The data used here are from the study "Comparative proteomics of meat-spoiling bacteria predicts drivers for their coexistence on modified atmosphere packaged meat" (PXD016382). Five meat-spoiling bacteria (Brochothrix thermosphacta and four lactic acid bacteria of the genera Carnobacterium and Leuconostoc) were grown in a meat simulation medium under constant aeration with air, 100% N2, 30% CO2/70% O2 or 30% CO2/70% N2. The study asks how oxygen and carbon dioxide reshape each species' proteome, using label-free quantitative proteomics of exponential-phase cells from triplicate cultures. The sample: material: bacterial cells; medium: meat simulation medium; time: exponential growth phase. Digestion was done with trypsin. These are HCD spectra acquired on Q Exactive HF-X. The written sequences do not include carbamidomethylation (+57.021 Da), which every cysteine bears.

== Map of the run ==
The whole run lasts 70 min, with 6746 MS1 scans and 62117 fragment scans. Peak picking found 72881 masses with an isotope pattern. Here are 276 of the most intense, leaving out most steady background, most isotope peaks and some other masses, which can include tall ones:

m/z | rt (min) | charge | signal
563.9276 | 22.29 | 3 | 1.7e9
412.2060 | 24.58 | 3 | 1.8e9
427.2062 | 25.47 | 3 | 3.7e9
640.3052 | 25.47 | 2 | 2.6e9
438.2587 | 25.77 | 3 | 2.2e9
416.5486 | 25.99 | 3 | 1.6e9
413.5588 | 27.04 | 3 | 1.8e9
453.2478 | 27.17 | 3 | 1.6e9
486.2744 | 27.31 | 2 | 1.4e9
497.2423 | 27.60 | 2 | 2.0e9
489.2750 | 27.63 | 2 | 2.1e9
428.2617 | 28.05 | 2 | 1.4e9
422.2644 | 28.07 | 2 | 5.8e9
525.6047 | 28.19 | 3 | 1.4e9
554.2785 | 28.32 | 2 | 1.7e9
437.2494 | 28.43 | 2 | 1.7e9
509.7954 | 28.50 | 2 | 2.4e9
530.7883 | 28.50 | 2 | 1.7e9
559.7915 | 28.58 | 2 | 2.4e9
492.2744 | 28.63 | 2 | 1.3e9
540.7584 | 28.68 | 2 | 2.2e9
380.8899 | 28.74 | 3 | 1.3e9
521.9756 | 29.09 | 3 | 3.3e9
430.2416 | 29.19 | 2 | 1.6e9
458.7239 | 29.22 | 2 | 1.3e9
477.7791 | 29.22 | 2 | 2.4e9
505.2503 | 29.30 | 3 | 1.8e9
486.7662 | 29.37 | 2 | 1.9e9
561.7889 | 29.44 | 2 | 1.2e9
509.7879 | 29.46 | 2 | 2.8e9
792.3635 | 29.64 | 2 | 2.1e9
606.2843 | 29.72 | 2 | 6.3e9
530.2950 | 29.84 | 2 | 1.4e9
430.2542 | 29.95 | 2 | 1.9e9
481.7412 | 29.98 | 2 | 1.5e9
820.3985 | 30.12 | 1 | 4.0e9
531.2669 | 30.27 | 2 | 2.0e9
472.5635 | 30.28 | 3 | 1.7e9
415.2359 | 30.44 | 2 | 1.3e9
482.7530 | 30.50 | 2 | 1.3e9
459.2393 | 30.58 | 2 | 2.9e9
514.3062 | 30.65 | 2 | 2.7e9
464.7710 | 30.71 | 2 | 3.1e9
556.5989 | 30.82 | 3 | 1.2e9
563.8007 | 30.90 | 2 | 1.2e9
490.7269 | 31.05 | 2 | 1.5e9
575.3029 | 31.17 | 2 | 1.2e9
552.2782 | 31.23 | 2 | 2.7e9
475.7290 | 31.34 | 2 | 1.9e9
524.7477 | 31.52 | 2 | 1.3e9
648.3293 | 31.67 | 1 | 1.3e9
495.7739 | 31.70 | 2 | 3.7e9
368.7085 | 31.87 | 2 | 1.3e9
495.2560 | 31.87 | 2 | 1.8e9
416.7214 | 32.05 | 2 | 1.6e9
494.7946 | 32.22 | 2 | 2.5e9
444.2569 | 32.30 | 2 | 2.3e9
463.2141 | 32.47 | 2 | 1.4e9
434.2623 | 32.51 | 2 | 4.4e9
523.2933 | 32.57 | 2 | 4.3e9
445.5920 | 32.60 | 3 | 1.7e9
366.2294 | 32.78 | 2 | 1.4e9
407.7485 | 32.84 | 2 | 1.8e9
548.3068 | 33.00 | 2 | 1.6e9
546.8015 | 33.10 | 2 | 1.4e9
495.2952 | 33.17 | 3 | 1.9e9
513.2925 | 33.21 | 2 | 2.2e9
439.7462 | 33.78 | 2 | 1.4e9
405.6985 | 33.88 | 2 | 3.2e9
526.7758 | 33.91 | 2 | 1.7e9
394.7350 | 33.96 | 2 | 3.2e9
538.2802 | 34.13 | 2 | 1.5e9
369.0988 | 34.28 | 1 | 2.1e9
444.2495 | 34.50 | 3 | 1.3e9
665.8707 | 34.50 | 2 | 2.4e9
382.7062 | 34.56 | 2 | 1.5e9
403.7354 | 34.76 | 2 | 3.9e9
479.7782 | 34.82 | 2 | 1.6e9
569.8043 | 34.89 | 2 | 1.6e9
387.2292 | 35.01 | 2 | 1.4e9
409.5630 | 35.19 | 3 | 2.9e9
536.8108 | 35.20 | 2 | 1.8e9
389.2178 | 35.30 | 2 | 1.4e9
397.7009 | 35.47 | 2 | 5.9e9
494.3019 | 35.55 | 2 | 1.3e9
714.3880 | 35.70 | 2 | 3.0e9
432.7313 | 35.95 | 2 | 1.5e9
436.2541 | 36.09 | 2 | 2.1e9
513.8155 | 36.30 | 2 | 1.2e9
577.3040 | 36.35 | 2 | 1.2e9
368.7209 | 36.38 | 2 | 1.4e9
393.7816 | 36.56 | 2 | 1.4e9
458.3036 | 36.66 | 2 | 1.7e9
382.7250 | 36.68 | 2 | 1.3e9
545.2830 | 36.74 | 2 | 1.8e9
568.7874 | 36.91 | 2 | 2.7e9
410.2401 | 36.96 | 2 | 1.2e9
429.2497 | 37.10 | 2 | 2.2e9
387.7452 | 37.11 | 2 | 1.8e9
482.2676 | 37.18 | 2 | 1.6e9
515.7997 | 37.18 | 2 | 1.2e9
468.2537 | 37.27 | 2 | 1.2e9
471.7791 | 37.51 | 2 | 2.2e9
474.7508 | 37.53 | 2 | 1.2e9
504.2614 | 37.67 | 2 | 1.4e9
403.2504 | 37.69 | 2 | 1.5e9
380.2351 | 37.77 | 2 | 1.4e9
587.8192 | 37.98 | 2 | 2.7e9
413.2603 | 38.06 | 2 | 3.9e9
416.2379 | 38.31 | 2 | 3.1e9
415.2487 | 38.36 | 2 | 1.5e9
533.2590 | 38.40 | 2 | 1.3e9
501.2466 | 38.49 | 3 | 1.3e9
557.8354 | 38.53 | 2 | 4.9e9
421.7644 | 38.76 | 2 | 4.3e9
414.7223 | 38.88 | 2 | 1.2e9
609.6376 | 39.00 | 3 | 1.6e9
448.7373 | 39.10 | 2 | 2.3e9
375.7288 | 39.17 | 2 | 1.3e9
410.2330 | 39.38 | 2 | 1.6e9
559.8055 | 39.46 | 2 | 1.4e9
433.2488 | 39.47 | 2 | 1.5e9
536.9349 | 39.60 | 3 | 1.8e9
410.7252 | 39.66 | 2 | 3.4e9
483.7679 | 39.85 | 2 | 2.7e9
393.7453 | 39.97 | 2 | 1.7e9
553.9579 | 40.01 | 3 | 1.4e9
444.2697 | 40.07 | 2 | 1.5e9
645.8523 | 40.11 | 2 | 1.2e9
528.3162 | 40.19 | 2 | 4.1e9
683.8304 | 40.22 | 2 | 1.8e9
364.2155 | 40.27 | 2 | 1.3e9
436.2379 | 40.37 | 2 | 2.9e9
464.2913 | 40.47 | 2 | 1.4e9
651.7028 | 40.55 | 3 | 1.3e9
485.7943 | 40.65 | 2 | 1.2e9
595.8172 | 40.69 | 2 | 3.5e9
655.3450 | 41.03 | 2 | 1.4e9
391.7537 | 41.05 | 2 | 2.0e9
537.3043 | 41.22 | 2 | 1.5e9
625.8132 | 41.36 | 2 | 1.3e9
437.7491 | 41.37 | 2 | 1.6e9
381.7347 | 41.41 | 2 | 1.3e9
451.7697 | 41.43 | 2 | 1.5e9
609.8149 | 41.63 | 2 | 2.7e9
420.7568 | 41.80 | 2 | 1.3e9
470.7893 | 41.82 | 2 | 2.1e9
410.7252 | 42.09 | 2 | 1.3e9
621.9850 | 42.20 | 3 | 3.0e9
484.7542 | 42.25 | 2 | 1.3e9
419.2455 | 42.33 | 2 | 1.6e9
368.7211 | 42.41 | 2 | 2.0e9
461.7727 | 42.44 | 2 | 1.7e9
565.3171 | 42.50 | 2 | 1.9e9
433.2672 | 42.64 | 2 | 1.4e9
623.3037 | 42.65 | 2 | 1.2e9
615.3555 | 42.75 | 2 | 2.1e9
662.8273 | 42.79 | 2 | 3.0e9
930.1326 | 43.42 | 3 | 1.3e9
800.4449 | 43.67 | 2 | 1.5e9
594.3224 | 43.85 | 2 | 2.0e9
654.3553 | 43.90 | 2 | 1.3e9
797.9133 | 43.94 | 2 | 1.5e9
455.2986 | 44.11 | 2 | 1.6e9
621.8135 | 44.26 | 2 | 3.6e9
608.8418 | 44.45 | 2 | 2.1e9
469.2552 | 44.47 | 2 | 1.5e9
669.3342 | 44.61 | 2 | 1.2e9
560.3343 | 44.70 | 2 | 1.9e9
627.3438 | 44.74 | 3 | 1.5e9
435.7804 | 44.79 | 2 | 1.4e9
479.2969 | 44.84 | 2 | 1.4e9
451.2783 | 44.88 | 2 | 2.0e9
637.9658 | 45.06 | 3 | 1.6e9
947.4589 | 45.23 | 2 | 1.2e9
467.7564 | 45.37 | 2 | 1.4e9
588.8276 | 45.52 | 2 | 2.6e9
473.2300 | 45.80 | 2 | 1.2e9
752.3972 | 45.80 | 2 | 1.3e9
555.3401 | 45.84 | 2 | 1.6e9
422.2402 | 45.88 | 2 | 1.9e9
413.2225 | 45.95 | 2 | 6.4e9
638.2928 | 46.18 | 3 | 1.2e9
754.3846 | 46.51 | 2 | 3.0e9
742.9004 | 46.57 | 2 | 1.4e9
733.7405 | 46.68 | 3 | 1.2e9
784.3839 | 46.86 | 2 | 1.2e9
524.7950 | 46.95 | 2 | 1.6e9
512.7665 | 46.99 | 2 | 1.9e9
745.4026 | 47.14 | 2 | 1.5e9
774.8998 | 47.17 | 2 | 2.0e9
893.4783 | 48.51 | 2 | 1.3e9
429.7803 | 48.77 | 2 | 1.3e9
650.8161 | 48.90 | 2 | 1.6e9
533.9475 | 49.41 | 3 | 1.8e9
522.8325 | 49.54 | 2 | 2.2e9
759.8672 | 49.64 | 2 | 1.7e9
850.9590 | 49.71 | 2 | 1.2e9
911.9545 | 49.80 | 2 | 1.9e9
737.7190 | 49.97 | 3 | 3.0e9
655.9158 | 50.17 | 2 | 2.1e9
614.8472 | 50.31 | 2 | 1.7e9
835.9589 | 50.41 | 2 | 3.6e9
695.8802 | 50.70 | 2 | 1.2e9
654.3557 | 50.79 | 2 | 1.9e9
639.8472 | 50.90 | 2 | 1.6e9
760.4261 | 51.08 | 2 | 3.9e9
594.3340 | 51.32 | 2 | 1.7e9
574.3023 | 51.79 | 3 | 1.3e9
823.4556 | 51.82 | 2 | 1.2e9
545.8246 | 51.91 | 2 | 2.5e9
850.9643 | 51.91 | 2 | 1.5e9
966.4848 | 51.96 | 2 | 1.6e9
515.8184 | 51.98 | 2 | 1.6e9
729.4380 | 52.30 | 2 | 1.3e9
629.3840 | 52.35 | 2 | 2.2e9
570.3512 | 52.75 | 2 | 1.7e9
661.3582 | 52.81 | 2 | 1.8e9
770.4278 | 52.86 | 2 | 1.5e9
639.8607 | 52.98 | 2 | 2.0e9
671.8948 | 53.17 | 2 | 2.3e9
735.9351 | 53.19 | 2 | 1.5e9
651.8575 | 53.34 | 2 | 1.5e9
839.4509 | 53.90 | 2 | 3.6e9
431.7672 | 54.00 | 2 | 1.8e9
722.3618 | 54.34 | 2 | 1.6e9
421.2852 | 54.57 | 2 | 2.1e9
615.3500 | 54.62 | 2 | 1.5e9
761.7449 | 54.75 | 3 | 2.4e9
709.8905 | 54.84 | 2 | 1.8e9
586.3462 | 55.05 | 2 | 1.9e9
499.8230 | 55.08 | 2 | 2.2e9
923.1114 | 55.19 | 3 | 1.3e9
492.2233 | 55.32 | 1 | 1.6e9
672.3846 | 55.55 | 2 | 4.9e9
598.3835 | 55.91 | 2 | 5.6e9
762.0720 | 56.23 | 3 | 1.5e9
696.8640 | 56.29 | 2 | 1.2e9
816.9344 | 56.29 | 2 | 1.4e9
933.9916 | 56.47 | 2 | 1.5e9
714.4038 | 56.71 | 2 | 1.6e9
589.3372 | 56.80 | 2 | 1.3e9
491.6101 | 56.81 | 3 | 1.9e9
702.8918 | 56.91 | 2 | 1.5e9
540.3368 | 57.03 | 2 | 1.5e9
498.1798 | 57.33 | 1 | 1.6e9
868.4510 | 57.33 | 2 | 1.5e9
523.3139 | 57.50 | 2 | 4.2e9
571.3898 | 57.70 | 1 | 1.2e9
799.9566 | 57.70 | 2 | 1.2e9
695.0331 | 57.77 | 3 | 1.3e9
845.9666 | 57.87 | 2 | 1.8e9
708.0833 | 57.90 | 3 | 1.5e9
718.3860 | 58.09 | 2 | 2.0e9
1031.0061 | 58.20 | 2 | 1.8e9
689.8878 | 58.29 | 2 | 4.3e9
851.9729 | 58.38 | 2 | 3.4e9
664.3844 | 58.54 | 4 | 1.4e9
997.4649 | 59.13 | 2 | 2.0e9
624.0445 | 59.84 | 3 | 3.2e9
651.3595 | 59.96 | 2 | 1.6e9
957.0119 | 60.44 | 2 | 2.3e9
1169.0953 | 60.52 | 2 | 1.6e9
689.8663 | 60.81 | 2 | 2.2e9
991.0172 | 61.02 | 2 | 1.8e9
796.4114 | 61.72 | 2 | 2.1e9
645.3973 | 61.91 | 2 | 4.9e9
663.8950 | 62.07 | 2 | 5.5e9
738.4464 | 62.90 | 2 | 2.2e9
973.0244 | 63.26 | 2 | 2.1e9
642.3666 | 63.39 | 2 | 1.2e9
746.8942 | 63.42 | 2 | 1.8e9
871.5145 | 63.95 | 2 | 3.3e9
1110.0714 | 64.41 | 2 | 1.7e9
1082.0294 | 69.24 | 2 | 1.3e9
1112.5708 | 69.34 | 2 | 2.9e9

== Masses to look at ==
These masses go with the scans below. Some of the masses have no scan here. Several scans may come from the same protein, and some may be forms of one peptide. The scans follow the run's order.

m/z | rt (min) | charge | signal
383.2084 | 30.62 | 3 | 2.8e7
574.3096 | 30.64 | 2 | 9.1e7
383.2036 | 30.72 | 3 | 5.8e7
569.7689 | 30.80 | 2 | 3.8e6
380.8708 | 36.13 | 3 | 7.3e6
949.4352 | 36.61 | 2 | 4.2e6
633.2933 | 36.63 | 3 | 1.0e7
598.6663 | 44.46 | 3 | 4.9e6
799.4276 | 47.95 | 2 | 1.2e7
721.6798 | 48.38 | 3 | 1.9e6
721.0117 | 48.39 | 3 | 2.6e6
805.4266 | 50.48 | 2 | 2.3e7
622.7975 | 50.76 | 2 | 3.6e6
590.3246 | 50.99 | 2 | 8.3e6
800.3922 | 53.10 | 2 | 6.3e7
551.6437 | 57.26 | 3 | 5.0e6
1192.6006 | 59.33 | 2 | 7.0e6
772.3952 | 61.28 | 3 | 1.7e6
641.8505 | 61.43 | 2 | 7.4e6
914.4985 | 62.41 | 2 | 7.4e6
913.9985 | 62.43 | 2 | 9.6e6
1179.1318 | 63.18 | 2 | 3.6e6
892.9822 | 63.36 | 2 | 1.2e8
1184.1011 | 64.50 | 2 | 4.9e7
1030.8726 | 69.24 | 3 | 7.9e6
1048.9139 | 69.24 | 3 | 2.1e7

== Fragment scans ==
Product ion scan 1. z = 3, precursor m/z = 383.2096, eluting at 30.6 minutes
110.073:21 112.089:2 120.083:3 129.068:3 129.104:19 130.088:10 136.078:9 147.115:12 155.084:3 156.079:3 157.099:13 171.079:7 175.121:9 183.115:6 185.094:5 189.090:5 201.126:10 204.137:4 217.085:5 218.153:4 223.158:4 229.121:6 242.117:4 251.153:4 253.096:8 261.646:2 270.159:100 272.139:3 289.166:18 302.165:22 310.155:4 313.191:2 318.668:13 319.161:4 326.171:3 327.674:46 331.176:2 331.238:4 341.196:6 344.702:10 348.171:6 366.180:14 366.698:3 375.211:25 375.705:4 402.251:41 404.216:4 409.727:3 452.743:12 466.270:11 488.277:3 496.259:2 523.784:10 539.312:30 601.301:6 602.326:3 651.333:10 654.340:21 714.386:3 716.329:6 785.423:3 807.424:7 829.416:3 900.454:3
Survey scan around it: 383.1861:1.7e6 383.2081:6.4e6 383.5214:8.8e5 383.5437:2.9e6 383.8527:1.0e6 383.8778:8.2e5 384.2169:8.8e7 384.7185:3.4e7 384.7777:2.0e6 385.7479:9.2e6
Ions assigned: imm. R-17 (112.09), y1-18 (129.10), y1-17 (130.09), y1 (147.12), a2 (189.09), y2-17 (201.13), b2 (217.09), y2 (218.15), y3 (331.24), y7^2+ (409.73), y8^2+ (466.27), y9^2+ (523.78), b5 (601.30)
Candidate: TDLDRTDLAK
Chance of being right: 90%
From: Leucine--tRNA ligase (leuS, A0AAW8RHJ0)

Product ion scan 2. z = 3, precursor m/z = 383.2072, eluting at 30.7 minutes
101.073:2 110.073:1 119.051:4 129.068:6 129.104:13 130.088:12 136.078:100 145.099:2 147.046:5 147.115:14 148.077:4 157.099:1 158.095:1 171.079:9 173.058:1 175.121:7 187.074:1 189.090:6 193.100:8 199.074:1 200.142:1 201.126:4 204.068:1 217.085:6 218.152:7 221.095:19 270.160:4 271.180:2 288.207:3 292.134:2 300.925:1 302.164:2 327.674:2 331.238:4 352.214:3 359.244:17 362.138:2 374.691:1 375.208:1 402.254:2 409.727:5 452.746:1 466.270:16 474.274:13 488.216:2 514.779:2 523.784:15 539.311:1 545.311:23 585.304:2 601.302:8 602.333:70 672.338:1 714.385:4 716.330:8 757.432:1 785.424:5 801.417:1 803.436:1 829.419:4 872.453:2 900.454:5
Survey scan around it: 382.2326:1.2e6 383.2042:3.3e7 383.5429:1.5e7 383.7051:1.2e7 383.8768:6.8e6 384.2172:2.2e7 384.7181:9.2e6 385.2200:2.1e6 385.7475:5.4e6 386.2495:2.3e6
The same precursor as scan 1 and at about the same time. The peaks in common include scan 1's b2, b5, y1, y2, y3, y7^2+, y8^2+ and y9^2+.
Ions assigned: y1-18 (129.10), y1-17 (130.09), y1 (147.12), a2 (189.09), b2-18 (199.07), y2-18 (200.14), y2-17 (201.13), b2 (217.09), y2 (218.15), y3 (331.24), y6^2+ (352.21), y7^2+ (409.73), y8^2+ (466.27), internal-DRTD (488.22), y9-18^2+ (514.78), y9^2+ (523.78), b5 (601.30), y7-17 (801.42)
Candidate: TDLDRTDLAK
Chance of being right: 99%
From: Leucine--tRNA ligase (leuS, A0AAW8RHJ0)

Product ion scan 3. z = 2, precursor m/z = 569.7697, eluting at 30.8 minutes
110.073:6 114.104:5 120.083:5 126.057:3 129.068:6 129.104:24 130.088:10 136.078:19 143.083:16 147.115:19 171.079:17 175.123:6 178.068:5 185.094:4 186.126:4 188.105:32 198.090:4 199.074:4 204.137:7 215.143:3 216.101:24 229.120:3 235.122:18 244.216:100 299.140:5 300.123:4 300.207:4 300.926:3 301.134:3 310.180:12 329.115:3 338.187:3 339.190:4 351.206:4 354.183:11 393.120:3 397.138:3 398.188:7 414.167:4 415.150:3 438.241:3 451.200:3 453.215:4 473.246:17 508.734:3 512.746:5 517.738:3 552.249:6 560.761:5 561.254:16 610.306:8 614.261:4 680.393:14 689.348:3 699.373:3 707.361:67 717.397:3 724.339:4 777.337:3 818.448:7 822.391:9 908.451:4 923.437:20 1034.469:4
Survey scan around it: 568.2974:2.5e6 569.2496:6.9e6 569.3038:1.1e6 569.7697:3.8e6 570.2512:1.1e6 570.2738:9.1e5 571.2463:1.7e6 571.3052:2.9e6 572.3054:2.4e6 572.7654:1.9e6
Ions assigned: imm. H (110.07), y1-18 (129.10), y1-17 (130.09), imm. Y (136.08), y1 (147.12), a2 (188.11), b2-18 (198.09), b2-17 (199.07), b2 (216.10), internal-PH (235.12), b3-18 (299.14), b3-17 (300.12), internal-HY (301.13), y2 (310.18), y5^2+ (354.18), internal-PHY (398.19), b4-18 (414.17), b4-17 (415.15), internal-TDPH (451.20), y7-18^2+ (453.22), y3 (473.25), y8^2+ (512.75), parent-18^2+ (560.76), parent-17^2+ (561.25), y4 (610.31), y5 (707.36), y6 (822.39), y7 (923.44)
Candidate: NTTDPHYYK
Chance of being right: 99%
From: Leucine--tRNA ligase (leuS, A0AAW8RHJ0)

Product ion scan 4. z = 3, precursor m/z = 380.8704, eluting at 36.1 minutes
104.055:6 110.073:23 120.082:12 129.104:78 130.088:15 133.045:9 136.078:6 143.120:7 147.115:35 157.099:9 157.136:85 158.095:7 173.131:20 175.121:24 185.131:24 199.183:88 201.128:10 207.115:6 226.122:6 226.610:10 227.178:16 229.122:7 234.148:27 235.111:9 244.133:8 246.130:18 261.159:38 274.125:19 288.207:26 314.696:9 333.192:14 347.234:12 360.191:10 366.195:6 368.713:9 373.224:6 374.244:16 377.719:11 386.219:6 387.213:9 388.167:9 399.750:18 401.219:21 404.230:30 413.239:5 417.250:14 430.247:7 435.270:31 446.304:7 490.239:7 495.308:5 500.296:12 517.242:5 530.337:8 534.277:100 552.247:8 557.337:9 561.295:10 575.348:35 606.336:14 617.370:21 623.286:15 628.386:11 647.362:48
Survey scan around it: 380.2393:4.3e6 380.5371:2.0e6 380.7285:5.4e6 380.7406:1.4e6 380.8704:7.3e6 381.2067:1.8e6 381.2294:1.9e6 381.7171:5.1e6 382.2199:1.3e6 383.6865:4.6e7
Ions assigned: none
Candidate: not identified

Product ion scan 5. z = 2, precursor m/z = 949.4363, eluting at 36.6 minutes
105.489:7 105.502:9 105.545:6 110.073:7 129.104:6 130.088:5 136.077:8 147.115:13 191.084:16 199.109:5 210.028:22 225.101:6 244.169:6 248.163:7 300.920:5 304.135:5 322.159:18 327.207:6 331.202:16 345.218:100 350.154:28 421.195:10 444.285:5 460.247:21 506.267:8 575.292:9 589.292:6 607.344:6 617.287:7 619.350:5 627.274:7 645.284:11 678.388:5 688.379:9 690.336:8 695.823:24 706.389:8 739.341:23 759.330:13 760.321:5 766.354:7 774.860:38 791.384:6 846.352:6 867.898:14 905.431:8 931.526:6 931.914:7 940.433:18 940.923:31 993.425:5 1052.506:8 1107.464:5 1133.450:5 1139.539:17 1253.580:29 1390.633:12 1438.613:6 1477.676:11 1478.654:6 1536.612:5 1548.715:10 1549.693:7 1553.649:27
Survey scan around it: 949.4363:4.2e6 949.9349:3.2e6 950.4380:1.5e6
Ions assigned: imm. H (110.07), y1-18 (129.10), y1-17 (130.09), imm. Y (136.08), y1 (147.12), internal-PT (199.11), internal-SH (225.10), y2 (248.16), a2 (322.16), y3-18 (327.21), y3 (345.22), b2 (350.15), b3 (421.20), y4 (460.25), y5 (589.29), a5 (617.29), b5-18 (627.27), b5 (645.28), y6 (690.34), y12^2+ (695.82), y13^2+ (739.34), b6 (759.33), y14-17^2+ (766.35), y14^2+ (774.86), y7 (791.38), b7 (846.35), y15^2+ (867.90), y8 (905.43), parent-18^2+ (940.43), parent-17^2+ (940.92), b8 (993.43), y9 (1052.51), b9 (1107.46), y10 (1139.54), y11 (1253.58), y12 (1390.63), b12 (1438.61), y13 (1477.68), b13-17 (1536.61), y14 (1548.72), b13 (1553.65)
Candidate: YWASHNSFNTTEDPTK
Chance of being right: 99%
From: Leucine--tRNA ligase (leuS, A0AAW8RHJ0)

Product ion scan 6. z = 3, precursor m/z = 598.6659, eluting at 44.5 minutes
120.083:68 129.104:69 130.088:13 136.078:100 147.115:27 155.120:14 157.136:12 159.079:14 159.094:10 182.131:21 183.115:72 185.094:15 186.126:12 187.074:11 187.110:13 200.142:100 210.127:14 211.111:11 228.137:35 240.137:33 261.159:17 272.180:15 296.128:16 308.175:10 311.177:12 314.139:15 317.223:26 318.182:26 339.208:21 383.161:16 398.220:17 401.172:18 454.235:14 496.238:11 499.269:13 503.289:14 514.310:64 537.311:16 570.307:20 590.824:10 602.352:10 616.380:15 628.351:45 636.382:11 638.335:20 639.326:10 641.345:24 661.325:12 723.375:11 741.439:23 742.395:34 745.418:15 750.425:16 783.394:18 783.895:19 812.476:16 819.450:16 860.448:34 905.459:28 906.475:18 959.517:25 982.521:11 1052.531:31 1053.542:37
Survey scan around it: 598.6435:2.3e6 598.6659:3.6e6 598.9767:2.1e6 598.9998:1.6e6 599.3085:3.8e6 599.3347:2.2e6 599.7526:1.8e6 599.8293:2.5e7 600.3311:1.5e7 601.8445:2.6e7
Ions assigned: imm. F (120.08), y1-18 (129.10), y1-17 (130.09), imm. Y (136.08), y1 (147.12), b2 (186.13), y2-17 (187.11), internal-NPV (311.18), y3 (318.18), y5 (514.31), y6 (628.35), y7 (741.44), y8 (812.48), b9 (819.45), b10 (982.52), b11 (1053.54)
Candidate: GKTGVFTGAYAINPVNGK
Chance of being right: 90%
From: Leucine--tRNA ligase (leuS, A0AAW8RHJ0)
Another precursor seems to contribute: QVPSESIFYTAATHNK/3 at m/z 598.31, with b2 (228.14), y2 (261.16), y3 (398.22), y4 (499.27), y5 (570.31), y6 (641.35), y7 (742.40), y8 (905.46), y9 (1052.53)

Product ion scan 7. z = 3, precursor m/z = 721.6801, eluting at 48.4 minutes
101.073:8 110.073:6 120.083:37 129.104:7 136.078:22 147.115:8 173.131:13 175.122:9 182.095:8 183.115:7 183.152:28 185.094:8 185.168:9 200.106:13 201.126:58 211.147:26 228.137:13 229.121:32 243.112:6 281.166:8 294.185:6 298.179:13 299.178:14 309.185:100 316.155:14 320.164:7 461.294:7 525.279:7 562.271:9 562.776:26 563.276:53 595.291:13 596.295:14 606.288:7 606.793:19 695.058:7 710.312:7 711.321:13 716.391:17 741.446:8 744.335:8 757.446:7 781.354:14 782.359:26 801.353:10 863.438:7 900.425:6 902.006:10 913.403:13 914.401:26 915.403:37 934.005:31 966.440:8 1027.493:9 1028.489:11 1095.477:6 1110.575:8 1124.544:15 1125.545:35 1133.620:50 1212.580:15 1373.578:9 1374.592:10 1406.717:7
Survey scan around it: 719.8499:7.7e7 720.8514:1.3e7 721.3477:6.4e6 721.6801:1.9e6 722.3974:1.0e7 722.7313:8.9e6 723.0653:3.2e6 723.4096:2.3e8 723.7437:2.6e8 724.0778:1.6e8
Ions assigned: imm. Q (101.07), imm. H (110.07), imm. F (120.08), y1-18 (129.10), imm. Y (136.08), y1 (147.12), b2 (228.14), y2 (294.19), y7 (966.44), y8 (1095.48), y10 (1373.58), y10 13C (1374.59)
Candidate: INQGYVIDYEEDYQHFK via the M+2 peak
Chance of being right: 80%
From: Mga helix-turn-helix domain-containing protein (CKN69_03345, A0A7Z8G5L5), if the peptide is right

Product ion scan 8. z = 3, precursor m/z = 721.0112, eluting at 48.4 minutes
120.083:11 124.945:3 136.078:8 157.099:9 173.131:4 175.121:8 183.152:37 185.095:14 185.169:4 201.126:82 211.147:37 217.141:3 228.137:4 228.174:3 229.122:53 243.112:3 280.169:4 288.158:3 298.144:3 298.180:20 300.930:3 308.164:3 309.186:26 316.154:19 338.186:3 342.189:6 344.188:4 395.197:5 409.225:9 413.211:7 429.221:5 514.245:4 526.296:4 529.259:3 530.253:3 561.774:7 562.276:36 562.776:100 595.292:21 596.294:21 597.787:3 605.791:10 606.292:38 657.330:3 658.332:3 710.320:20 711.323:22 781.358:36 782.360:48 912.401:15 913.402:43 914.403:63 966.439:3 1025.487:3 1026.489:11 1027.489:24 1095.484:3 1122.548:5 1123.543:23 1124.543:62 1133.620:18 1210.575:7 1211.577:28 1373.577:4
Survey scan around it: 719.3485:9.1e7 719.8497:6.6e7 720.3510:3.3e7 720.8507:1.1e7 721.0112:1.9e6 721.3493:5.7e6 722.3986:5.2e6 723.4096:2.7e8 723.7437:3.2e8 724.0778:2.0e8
Ions assigned: imm. F (120.08), imm. Y (136.08), b2 (228.14), b3-18 (338.19), b6-17 (658.33), y7 (966.44), y8 (1095.48), y10 (1373.58)
Candidate: INQGYVIDYEEDYQHFK
Chance of being right: 75%
From: Mga helix-turn-helix domain-containing protein (CKN69_03345, A0A7Z8G5L5), if the peptide is right

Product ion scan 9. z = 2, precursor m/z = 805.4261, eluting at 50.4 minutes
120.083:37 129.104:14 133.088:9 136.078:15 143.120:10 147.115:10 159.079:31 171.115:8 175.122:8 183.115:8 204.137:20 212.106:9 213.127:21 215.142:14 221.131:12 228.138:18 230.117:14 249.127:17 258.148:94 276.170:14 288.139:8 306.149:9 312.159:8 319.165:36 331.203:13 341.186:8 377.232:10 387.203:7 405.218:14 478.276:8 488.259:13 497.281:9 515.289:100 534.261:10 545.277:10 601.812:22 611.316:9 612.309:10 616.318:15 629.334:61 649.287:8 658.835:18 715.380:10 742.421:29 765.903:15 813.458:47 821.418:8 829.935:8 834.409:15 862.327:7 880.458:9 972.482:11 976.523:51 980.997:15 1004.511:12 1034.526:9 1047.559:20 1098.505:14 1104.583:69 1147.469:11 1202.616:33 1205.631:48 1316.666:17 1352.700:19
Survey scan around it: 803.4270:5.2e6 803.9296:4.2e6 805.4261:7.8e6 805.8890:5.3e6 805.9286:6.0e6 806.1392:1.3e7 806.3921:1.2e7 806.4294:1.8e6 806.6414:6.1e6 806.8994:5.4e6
Ions assigned: imm. F (120.08), y1-18 (129.10), imm. Y (136.08), y1 (147.12), b2 (159.08), y2 (204.14), internal-NP (212.11), internal-FT-28 (221.13), internal-IN (228.14), internal-TGA (230.12), internal-FT (249.13), b3 (258.15), internal-FTG-18 (288.14), internal-FTG (306.15), internal-PVN[+0.9840] (312.16), y3 (319.17), b4 (405.22), b5-18 (488.26), y5 (515.29), b6-18 (545.28), y6-17 (612.31), b7-18 (616.32), y6 (629.33), y7 (742.42), y8 (813.46), y9 (976.52), y10 (1047.56), y11 (1104.58), y12 (1205.63), y13 (1352.70)
Candidate: TGVFTGAYAINPVN[+0.9840]GK
Chance of being right: 99%
From: Leucine--tRNA ligase (leuS, A0AAW8RHJ0)

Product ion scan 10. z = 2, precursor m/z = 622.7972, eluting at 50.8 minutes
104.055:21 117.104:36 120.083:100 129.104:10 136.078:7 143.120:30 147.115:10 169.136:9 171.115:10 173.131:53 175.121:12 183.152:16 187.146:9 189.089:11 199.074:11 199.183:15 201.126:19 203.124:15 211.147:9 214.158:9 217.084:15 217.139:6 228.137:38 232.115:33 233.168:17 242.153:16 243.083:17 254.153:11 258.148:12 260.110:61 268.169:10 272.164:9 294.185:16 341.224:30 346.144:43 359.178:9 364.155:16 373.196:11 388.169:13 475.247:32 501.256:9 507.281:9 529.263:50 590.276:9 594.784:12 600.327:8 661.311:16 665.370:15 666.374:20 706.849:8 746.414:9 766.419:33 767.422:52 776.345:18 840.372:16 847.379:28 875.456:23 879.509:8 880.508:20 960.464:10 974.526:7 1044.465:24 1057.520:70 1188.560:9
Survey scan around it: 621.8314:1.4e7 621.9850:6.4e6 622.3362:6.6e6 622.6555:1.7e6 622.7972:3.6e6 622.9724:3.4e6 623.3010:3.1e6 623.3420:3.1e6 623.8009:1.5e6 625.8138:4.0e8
Ions assigned: imm. F (120.08), imm. Y (136.08), a2 (173.13), y1 (175.12), b2 (201.13), b3 (258.15), y3 (475.25), y4 (590.28), y6 (840.37), y8 (1044.47)
Candidate: SLGFSYDWNR
Chance of being right: 80%
From: Leucine--tRNA ligase (leuS, A0AAW8RHJ0), if the peptide is right

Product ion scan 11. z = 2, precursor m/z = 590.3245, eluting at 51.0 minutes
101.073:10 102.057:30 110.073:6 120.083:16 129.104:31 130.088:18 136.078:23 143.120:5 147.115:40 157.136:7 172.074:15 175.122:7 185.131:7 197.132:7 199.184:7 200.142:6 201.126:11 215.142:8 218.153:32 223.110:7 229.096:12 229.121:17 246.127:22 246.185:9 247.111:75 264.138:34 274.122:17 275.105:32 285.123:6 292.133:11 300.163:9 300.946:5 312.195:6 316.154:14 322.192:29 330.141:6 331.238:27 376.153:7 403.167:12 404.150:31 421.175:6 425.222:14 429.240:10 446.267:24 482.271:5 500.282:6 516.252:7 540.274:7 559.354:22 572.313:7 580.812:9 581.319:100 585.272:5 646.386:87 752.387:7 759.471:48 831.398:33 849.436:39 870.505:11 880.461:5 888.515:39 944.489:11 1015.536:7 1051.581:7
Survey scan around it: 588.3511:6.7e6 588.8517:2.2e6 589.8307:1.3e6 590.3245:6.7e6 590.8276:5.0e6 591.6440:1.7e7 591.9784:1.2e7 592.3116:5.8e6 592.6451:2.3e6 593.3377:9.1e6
Ions assigned: a1 (101.07), imm. E (102.06), y1-18 (129.10), y1-17 (130.09), imm. Y (136.08), y1 (147.12), internal-LA-28 (157.14), internal-LA (185.13), y2-18 (200.14), y2-17 (201.13), y2 (218.15), internal-LD (229.12), a2 (264.14), b2-18 (274.12), b2-17 (275.11), b2 (292.13), internal-SLD (316.15), y3 (331.24), b3-18 (403.17), b3-17 (404.15), b3 (421.18), y4-17 (429.24), y4 (446.27), b4-18 (516.25), y5 (559.35), parent-18^2+ (581.32), y6 (646.39), y7 (759.47), b7-18 (831.40), y8-18 (870.51), y8 (888.52), b8-18 (944.49), y9 (1051.58)
Candidate: QYELSLDLAK
Chance of being right: 99%
From: Mga helix-turn-helix domain-containing protein (CKN69_03345, A0A7Z8G5L5)

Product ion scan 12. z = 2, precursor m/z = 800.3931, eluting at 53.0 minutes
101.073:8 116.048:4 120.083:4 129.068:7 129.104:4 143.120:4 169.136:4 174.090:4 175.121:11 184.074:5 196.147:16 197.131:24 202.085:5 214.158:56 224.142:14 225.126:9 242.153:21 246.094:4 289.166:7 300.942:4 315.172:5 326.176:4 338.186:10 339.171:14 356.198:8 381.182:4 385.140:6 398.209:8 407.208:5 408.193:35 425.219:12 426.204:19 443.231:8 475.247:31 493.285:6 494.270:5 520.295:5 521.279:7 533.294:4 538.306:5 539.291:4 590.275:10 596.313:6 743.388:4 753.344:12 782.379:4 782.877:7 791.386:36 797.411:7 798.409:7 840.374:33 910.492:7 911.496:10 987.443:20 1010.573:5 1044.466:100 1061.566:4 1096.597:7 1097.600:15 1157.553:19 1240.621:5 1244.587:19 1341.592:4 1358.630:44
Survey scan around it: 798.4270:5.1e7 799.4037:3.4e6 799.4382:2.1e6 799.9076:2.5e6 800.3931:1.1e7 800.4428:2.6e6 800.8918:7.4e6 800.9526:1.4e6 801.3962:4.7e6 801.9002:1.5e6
Ions assigned: a1 (101.07), imm. F (120.08), internal-NS-28 (174.09), y1 (175.12), internal-NS-18 (184.07), internal-NS (202.09), a2 (214.16), b2-18 (224.14), b2-17 (225.13), b2 (242.15), y2 (289.17), internal-INS (315.17), b3-18 (338.19), b3-17 (339.17), b3 (356.20), b4-18 (425.22), b4-17 (426.20), b4 (443.23), y3 (475.25), b5-18 (538.31), b5-17 (539.29), y4 (590.28), b6-17 (596.31), b7-17 (743.39), y5 (753.34), parent-18^2+ (791.39), y6 (840.37), y7 (987.44), y8 (1044.47), y9 (1157.55), y10 (1244.59), y11-17 (1341.59), y11 (1358.63)
Candidate: QINSLGFSYDWNR
Chance of being right: 99%
From: Leucine--tRNA ligase (leuS, A0AAW8RHJ0)
Another precursor seems to contribute: EGTDVSVITYGAMVR/2 at m/z 799.41, with y5 (533.29), y7 (797.41), y8 (910.49), y10 (1096.60)

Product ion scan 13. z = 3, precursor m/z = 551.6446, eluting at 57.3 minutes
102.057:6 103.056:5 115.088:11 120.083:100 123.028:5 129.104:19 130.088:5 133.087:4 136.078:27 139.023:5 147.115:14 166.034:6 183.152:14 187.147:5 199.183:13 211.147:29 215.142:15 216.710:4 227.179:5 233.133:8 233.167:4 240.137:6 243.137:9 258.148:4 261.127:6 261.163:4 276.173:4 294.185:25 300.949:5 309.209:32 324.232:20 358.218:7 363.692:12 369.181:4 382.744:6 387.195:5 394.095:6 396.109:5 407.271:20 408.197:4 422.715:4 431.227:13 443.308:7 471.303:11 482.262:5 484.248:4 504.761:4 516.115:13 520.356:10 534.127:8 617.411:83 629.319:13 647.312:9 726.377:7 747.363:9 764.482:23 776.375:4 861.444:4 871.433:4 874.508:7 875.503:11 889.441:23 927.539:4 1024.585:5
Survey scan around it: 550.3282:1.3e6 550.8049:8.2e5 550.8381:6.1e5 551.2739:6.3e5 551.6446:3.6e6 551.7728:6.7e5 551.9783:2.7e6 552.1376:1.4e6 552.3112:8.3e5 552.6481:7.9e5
Ions assigned: imm. E (102.06), imm. F (120.08), y1-18 (129.10), y1-17 (130.09), imm. Y (136.08), y1 (147.12), internal-PL-28 (183.15), internal-LI-28 (199.18), internal-PL (211.15), a2 (215.14), internal-LI (227.18), internal-PY-28 (233.13), internal-IF-28 (233.17), internal-EK-18 (240.14), b2 (243.14), internal-EK (258.15), internal-PY (261.13), internal-IF (261.16), y2-18 (276.17), y2 (294.19), y5^2+ (309.21), internal-PLI (324.23), internal-FPL (358.22), b6^2+ (363.69), internal-EKE-18 (369.18), y6^2+ (382.74), internal-EKE (387.20), y3 (407.27), internal-PYF (408.20), internal-FPLI (471.30), b4-18 (482.26), internal-KEEP (484.25), y4 (520.36), y5 (617.41), b5 (629.32), b6 (726.38), y6 (764.48), a7 (861.44), b7-18 (871.43), b7 (889.44), y7 (927.54)
Candidate: LEKEEPYFPLIFK
Chance of being right: 99%
From: Mga helix-turn-helix domain-containing protein (CKN69_03345, A0A7Z8G5L5)

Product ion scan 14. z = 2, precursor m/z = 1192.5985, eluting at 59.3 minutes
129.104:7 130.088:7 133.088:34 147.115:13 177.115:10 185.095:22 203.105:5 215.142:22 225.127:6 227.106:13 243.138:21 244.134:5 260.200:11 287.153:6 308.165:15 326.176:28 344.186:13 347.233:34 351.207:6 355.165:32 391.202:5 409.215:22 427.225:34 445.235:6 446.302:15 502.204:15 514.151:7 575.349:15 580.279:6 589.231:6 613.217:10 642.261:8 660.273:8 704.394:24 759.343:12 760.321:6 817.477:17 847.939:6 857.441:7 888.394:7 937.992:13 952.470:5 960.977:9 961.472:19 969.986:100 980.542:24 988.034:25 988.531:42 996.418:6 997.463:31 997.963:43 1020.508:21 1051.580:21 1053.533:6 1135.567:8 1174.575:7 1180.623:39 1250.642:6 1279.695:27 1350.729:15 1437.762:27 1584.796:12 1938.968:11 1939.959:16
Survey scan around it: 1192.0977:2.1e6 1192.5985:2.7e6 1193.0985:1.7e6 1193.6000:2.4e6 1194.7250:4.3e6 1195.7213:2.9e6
Ions assigned: y1-18 (129.10), y1-17 (130.09), y1 (147.12), internal-TT-18 (185.10), internal-TT (203.11), a2 (215.14), b2-18 (225.13), internal-PE (227.11), b2 (243.14), y2 (260.20), b3-18 (326.18), b3 (344.19), y3 (347.23), internal-PEQ (355.17), b4-18 (427.23), b4 (445.24), y4 (446.30), internal-PEQM[+15.9949] (502.20), y5 (575.35), internal-PEQM[+15.9949]SA (660.27), y6 (704.39), y7 (817.48), y17-18^2+ (960.98), y17-17^2+ (961.47), y17^2+ (969.99), y8 (980.54), y18^2+ (1020.51), y9 (1051.58), y10 (1180.62), y11 (1279.70), y12 (1350.73), y13 (1437.76), y14 (1584.80), y17 (1938.97), y17 13C (1939.96)
Candidate: EITTPEQM[+15.9949]SAVEAYIEEVSLK via the M+1 peak
Chance of being right: 99%
From: Leucine--tRNA ligase (leuS, A0AAW8RHJ0)

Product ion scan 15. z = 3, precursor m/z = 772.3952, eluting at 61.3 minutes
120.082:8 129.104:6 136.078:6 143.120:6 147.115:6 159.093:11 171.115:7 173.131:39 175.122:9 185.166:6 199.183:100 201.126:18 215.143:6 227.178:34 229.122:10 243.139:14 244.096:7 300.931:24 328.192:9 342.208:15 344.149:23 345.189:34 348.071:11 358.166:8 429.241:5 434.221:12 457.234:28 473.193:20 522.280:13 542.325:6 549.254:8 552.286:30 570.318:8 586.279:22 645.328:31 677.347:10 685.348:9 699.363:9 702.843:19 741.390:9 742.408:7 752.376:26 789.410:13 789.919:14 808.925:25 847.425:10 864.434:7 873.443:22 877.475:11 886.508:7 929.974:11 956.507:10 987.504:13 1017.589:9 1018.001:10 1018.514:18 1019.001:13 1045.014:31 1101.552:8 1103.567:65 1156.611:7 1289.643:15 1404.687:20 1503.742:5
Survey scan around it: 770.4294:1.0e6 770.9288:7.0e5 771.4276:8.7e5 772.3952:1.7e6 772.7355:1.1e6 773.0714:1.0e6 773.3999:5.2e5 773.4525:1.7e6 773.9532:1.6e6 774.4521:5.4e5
Ions assigned: imm. W (159.09), internal-SI-28 (173.13), y1 (175.12), a2 (199.18), internal-SI (201.13), internal-LE-28 (215.14), b2 (227.18), internal-LD (229.12), internal-LE (243.14), internal-LVD (328.19), b3 (342.21), internal-LDD (344.15), internal-DLE (358.17), a4 (429.24), y3 (434.22), b4 (457.23), internal-DDLE (473.19), a5 (542.33), y4 (549.25), y9^2+ (552.29), b5 (570.32), y10^2+ (645.33), y5 (677.35), b6 (699.36), y11^2+ (702.84), y12^2+ (752.38), y13^2+ (808.93), y14-18^2+ (864.43), y14^2+ (873.44), y7 (877.48), y15^2+ (929.97), y16^2+ (987.50), y17^2+ (1045.01), y18^2+ (1101.55), y9 (1103.57), y10 (1289.64), y11 (1404.69), y12 (1503.74)
Candidate: LLDDLELVDWPESIKDMQR
Chance of being right: 90%
From: Leucine--tRNA ligase (leuS, A0AAW8RHJ0)

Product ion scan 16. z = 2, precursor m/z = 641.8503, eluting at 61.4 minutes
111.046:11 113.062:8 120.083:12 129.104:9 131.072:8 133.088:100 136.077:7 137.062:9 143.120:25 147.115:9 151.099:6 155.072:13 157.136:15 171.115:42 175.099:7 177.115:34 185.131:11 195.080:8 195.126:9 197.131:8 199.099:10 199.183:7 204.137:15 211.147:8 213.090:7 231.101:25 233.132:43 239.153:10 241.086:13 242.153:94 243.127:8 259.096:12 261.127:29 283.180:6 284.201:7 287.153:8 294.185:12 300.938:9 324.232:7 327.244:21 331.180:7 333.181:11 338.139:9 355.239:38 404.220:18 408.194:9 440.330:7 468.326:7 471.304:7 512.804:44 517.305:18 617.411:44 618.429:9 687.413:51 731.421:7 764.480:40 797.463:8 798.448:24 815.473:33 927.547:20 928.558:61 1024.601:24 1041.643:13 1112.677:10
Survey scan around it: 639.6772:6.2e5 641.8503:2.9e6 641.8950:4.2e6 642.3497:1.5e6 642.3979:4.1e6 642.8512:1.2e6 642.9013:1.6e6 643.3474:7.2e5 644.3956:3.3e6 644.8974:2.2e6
Against scan 13, this peptide measures about 370.23 Da lighter. Recurring here: scan 13's y1, y2, y5, y6 and y7. Moved by the same mass: scan 13's b5 to 259.10 (b2 here).
Ions assigned: imm. F (120.08), y1-18 (129.10), imm. Y (136.08), y1 (147.12), a2 (231.10), b2-18 (241.09), b2 (259.10), y2 (294.19), internal-PLI (324.23), b3-18 (338.14), internal-PYF (408.19), internal-FPLI (471.30), y8^2+ (512.80), y5 (617.41), internal-PYFPLI (731.42), y6 (764.48), y7 (927.55), y8 (1024.60)
Candidate: EEPYFPLIFK
Chance of being right: 99%
From: Mga helix-turn-helix domain-containing protein (CKN69_03345, A0A7Z8G5L5)
Another precursor seems to contribute: GLAILQGILAEGK/2 at m/z 641.89, with b2 (171.12), y2 (204.14), b3 (242.15), y3 (333.18), b4 (355.24), y4 (404.22), b5 (468.33), y5 (517.31), y7 (687.41), y8 (815.47), y9 (928.56), y10 (1041.64), y11 (1112.68)

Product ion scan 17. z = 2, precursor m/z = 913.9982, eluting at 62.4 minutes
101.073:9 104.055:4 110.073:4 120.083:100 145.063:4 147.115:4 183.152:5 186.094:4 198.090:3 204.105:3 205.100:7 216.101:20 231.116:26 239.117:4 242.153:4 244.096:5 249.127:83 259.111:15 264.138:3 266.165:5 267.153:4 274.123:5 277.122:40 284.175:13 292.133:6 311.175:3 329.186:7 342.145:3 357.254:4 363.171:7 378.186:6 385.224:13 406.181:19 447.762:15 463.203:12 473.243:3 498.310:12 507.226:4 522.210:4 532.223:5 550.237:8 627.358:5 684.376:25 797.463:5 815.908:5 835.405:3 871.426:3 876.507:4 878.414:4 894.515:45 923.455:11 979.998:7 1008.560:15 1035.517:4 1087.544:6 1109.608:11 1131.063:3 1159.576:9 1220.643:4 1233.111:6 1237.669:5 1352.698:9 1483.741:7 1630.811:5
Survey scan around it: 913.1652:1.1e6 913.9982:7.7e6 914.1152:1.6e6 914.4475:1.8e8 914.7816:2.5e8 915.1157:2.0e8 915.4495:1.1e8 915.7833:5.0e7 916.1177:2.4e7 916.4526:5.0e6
Ions assigned: imm. M (104.06), imm. F (120.08)
Candidate: FKSGRNITIMNNYLR
Chance of being right: 35%

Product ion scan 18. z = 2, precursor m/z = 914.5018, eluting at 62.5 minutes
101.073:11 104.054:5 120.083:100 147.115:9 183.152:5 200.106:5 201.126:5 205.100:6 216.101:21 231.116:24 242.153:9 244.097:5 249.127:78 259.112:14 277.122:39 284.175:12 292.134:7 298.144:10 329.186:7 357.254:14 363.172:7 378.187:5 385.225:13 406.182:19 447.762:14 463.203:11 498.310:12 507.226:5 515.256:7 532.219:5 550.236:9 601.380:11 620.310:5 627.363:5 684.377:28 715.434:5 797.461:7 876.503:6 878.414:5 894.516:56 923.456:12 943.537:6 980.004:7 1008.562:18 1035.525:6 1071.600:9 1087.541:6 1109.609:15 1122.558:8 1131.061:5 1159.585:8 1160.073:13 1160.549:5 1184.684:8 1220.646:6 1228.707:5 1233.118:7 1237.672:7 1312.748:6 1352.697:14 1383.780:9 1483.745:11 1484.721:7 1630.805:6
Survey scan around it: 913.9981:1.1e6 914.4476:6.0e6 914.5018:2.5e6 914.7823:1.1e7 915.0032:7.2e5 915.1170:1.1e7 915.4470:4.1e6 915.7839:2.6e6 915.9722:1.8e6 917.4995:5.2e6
Ions assigned: imm. Q (101.07), imm. F (120.08), y1 (147.12), b3-18 (298.14), internal-SLQ (329.19), y3 (357.25), b5 (515.26), y5 (601.38), y8 (943.54), y9 (1071.60), y10 (1184.68), y11 (1312.75), y12 (1383.78)
Candidate: DSLQAQLQDLNPFPLK via the M+1 peak
Chance of being right: 95%
From: Mga helix-turn-helix domain-containing protein (CKN69_03345, A0A7Z8G5L5)

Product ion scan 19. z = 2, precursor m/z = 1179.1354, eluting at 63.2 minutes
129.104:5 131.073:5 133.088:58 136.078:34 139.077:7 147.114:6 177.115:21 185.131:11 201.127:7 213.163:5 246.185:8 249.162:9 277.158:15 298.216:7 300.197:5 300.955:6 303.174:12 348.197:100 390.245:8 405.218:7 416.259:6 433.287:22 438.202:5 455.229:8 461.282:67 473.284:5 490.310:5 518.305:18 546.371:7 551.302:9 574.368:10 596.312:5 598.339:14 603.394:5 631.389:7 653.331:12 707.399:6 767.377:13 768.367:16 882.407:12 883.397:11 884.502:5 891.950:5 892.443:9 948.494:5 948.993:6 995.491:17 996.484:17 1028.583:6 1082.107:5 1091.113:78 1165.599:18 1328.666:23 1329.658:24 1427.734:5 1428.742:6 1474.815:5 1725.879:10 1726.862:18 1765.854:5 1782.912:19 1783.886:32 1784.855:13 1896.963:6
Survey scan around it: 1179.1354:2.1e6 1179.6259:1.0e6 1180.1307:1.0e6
Ions assigned: y1-18 (129.10), imm. Y (136.08), y1 (147.11), b2 (185.13), y2-17 (277.16), b3 (348.20), internal-LYL (390.25), a4 (433.29), b4 (461.28), a5 (546.37), b5 (574.37), y5 (596.31), a6 (603.39), b6 (631.39), y6 (653.33), y7 (767.38), y8 (882.41), y17^2+ (891.95), y17^2+ 13C (892.44), y18^2+ (948.49), y18^2+ 13C (948.99), y9 (995.49), b10 (1028.58), y11 (1165.60), y12 (1328.67), y12 13C (1329.66), y13 (1427.73), y13 13C (1428.74), y16 (1725.88), y17-17 (1765.85)
Candidate: ALYLIGPSNVYGILDNGSNTFK via the M+1 peak
Chance of being right: 95%
From: Mga helix-turn-helix domain-containing protein (CKN69_03345, A0A7Z8G5L5)

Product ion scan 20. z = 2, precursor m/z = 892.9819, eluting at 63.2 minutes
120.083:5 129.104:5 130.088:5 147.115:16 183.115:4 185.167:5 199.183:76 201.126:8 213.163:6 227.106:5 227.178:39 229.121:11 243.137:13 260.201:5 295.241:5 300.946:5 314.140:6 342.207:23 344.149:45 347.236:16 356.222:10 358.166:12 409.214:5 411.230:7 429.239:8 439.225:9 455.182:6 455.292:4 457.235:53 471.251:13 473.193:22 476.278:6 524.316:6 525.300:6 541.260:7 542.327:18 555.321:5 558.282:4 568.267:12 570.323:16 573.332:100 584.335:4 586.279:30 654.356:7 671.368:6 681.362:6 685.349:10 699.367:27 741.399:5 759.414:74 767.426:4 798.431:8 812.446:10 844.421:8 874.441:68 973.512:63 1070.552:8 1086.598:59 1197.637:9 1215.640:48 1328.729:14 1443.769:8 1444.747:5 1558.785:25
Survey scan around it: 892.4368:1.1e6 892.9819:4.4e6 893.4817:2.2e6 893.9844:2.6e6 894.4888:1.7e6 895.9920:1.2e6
Compared with scan 15, the neutral mass is about 530.21 Da lighter. Shared peaks include that scan's b2, b3, b4, b5 and b6. Moved by the same mass: that scan's y10 to 759.41 (y6 here), y12 to 973.51 (y8 here).
Ions assigned: y1-18 (129.10), y1-17 (130.09), y1 (147.12), internal-SI-18 (183.12), internal-LV-28 (185.17), a2 (199.18), internal-SI (201.13), internal-LV (213.16), internal-PE (227.11), b2 (227.18), internal-LD (229.12), internal-LE (243.14), y2 (260.20), internal-PES (314.14), b3 (342.21), internal-LDD (344.15), y3 (347.24), internal-LEL (356.22), internal-DLE (358.17), a4 (429.24), b4-18 (439.23), internal-LELV (455.29), b4 (457.24), internal-DLEL (471.25), internal-DDLE (473.19), y4 (476.28), a5 (542.33), y5-18 (555.32), b5 (570.32), y5 (573.33), a6 (671.37), b6 (699.37), y6-18 (741.40), y6 (759.41), b7 (812.45), y7 (874.44), y8 (973.51), y9 (1086.60), y10-18 (1197.64), y10 (1215.64), y11 (1328.73), y13 (1558.79)
Candidate: LLDDLELVDWPESIK
Chance of being right: 99%
From: Leucine--tRNA ligase (leuS, A0AAW8RHJ0)

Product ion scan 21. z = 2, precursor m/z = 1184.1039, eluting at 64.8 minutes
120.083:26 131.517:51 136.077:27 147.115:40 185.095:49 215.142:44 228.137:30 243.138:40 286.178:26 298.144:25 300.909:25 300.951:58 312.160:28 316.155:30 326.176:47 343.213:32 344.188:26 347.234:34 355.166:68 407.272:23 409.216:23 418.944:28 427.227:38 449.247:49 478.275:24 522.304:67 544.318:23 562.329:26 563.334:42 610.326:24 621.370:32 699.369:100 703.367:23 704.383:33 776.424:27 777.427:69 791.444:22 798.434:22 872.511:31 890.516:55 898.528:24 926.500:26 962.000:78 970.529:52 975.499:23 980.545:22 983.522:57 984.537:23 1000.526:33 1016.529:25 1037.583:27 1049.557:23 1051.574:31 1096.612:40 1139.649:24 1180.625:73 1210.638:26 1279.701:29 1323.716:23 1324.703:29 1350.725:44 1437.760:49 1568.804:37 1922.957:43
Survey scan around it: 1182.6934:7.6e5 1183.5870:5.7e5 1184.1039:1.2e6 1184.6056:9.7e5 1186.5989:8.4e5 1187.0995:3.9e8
Ions assigned: imm. Y (136.08), y1 (147.12), a2 (215.14), b2 (243.14), internal-EVS-18 (298.14), internal-EVS (316.16), b3-18 (326.18), b3 (344.19), y3 (347.23), internal-PEQ (355.17), b4-18 (427.23), y6 (704.38), y17^2+ (962.00), y8 (980.55), y9 (1051.57), y10 (1180.63), y11 (1279.70), y12 (1350.73), y13 (1437.76), y14 (1568.80), y17 (1922.96)
Candidate: EITTPEQMSAVEAYIEEVSLK
Chance of being right: 99%
From: Leucine--tRNA ligase (leuS, A0AAW8RHJ0)

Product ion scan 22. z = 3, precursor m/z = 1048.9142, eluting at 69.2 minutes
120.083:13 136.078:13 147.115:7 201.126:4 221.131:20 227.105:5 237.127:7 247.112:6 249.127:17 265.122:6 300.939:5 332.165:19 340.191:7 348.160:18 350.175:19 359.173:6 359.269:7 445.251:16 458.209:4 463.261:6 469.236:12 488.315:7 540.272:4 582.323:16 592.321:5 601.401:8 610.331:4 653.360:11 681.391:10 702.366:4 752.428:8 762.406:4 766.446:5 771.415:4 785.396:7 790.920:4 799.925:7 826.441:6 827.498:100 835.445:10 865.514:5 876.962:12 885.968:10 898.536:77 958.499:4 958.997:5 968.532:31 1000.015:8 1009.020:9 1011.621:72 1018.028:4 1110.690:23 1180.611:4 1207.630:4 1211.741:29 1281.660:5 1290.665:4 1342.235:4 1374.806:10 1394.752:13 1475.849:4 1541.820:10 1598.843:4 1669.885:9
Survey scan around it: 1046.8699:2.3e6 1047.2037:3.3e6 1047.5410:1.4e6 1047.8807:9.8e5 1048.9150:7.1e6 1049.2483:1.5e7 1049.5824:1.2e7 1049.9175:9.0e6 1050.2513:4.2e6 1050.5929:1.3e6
Ions assigned: imm. F (120.08), imm. Y (136.08), y1 (147.12), internal-TV (201.13), a2 (221.13), internal-PE (227.11), internal-TY-28 (237.13), internal-TY-18 (247.11), b2 (249.13), internal-TY (265.12), b3-18 (332.17), internal-PEL (340.19), b3 (350.18), y3 (359.27), b4-18 (445.25), b4 (463.26), internal-PELE (469.24), y4 (488.32), internal-PELEL (582.32), b5-18 (592.32), y5 (601.40), b5 (610.33), internal-PELELV (681.39), b13-18^2+ (762.41), b13^2+ (771.42), b14-18^2+ (790.92), b14^2+ (799.93), b15-18^2+ (826.44), y7 (827.50), b15^2+ (835.45), b16-18^2+ (876.96), b16^2+ (885.97), y8 (898.54), b17-18^2+ (958.50), b17-18^2+ 13C (959.00), b8 (968.53), b18-18^2+ (1009.02), y9 (1011.62), b18^2+ (1018.03), y10 (1110.69), b10 (1180.61), y11 (1211.74), b11 (1281.66), y12 (1374.81), b12 (1394.75), y13 (1475.85), b13 (1541.82), b14 (1598.84), b15 (1669.89)
Candidate: TFTIFTTRPDTLFGATYTVLAPELELVK
Chance of being right: 99%
From: Leucine--tRNA ligase (leuS, A0AAW8RHJ0)

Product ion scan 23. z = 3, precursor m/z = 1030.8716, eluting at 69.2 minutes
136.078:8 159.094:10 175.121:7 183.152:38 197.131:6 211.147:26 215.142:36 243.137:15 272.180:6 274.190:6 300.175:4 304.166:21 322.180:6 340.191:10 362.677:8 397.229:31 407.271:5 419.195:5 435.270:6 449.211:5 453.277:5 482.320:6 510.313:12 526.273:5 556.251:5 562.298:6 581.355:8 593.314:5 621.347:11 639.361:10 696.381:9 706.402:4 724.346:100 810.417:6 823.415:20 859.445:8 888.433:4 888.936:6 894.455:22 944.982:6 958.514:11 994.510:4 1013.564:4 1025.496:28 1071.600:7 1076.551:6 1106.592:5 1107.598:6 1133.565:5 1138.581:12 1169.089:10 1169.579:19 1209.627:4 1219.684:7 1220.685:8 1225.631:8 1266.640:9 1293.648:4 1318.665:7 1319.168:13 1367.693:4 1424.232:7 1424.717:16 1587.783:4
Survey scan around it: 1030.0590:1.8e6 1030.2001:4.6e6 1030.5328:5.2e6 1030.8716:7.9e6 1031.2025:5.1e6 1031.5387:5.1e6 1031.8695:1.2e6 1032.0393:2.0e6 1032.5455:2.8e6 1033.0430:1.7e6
Ions assigned: imm. Y (136.08), imm. W (159.09), y1 (175.12), internal-IP-28 (183.15), internal-VP (197.13), internal-IP (211.15), a2 (215.14), b2 (243.14), internal-IW-28 (272.18), internal-IW (300.18), y2 (304.17), b3-18 (322.18), b3 (340.19), y6^2+ (362.68), internal-PIW (397.23), y3 (419.20), b4-18 (435.27), internal-ADYV (449.21), b4 (453.28), internal-IPIW (510.31), y4 (556.25), internal-PIWIA (581.36), b5-18 (621.35), b5 (639.36), internal-PIWIAD (696.38), y6 (724.35), y7 (823.42), y17^2+ (888.43), y17^2+ 13C (888.94), y8 (894.46), y18^2+ (944.98), y19^2+ (994.51), y9 (1025.50), y21^2+ (1133.57), y10 (1138.58), y22^2+ (1169.09), y11 (1209.63), y23^2+ (1225.63), y12 (1266.64), y24^2+ (1318.67), y24^2+ 13C (1319.17), y13 (1367.69), y14 (1424.72), y15 (1587.78)
Candidate: EIPIWIADYVLSTYGTGAIMAVPAHDER via the M+2 peak
Chance of being right: 99%
From: Leucine--tRNA ligase (leuS, A0AAW8RHJ0)

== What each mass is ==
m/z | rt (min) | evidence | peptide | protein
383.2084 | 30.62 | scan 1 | TDLDRTDLAK | leuS
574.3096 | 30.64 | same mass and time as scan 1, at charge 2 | TDLDRTDLAK | leuS
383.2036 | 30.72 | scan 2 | TDLDRTDLAK | leuS
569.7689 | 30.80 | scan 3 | NTTDPHYYK | leuS
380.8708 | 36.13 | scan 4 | unlabelled | -
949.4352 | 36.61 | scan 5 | YWASHNSFNTTEDPTK | leuS
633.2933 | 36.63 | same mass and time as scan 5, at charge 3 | YWASHNSFNTTEDPTK | leuS
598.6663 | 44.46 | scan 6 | GKTGVFTGAYAINPVNGK | leuS
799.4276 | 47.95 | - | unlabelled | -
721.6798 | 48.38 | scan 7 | INQGYVIDYEEDYQHFK via the M+2 peak (uncertain) | Mga helix-turn-helix domain-containing protein (A0A7Z8G5L5), if the peptide is right
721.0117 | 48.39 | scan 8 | INQGYVIDYEEDYQHFK (uncertain) | Mga helix-turn-helix domain-containing protein (A0A7Z8G5L5), if the peptide is right
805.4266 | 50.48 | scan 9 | TGVFTGAYAINPVN[+0.9840]GK | leuS
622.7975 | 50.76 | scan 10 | SLGFSYDWNR (uncertain) | leuS, if the peptide is right
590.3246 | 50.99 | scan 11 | QYELSLDLAK | Mga helix-turn-helix domain-containing protein (A0A7Z8G5L5)
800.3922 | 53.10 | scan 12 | QINSLGFSYDWNR | leuS
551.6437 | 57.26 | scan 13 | LEKEEPYFPLIFK | Mga helix-turn-helix domain-containing protein (A0A7Z8G5L5)
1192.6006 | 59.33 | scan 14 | EITTPEQM[+15.9949]SAVEAYIEEVSLK via the M+1 peak | leuS
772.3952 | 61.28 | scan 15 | LLDDLELVDWPESIKDMQR | leuS
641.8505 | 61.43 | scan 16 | EEPYFPLIFK | Mga helix-turn-helix domain-containing protein (A0A7Z8G5L5)
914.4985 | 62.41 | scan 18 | DSLQAQLQDLNPFPLK via the M+1 peak | Mga helix-turn-helix domain-containing protein (A0A7Z8G5L5)
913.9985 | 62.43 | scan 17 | FKSGRNITIMNNYLR (only a guess) | -
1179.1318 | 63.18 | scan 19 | ALYLIGPSNVYGILDNGSNTFK via the M+1 peak | Mga helix-turn-helix domain-containing protein (A0A7Z8G5L5)
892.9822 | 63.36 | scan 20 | LLDDLELVDWPESIK | leuS
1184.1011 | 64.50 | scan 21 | EITTPEQMSAVEAYIEEVSLK | leuS
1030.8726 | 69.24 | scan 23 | EIPIWIADYVLSTYGTGAIMAVPAHDER via the M+2 peak | leuS
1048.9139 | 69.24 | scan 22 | TFTIFTTRPDTLFGATYTVLAPELELVK | leuS

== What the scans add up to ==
- Scans 1, 2, 3, 5, 6, 9, 12, 14, 15, 20, 21, 22 and 23: 11 peptides of Leucine--tRNA ligase (leuS, A0AAW8RHJ0). These scans cover residues 15-30, 110-122, 125-133, 201-219 and 240-344 of its 804 residues. Scan 10 may belong here too.
- Scans 11, 13, 16, 18 and 19: 5 peptides of Mga helix-turn-helix domain-containing protein (CKN69_03345, A0A7Z8G5L5). These scans cover residues 146-155, 344-365, 381-393 and 431-446 of its 502 residues. Scans 7 and 8 may belong here too.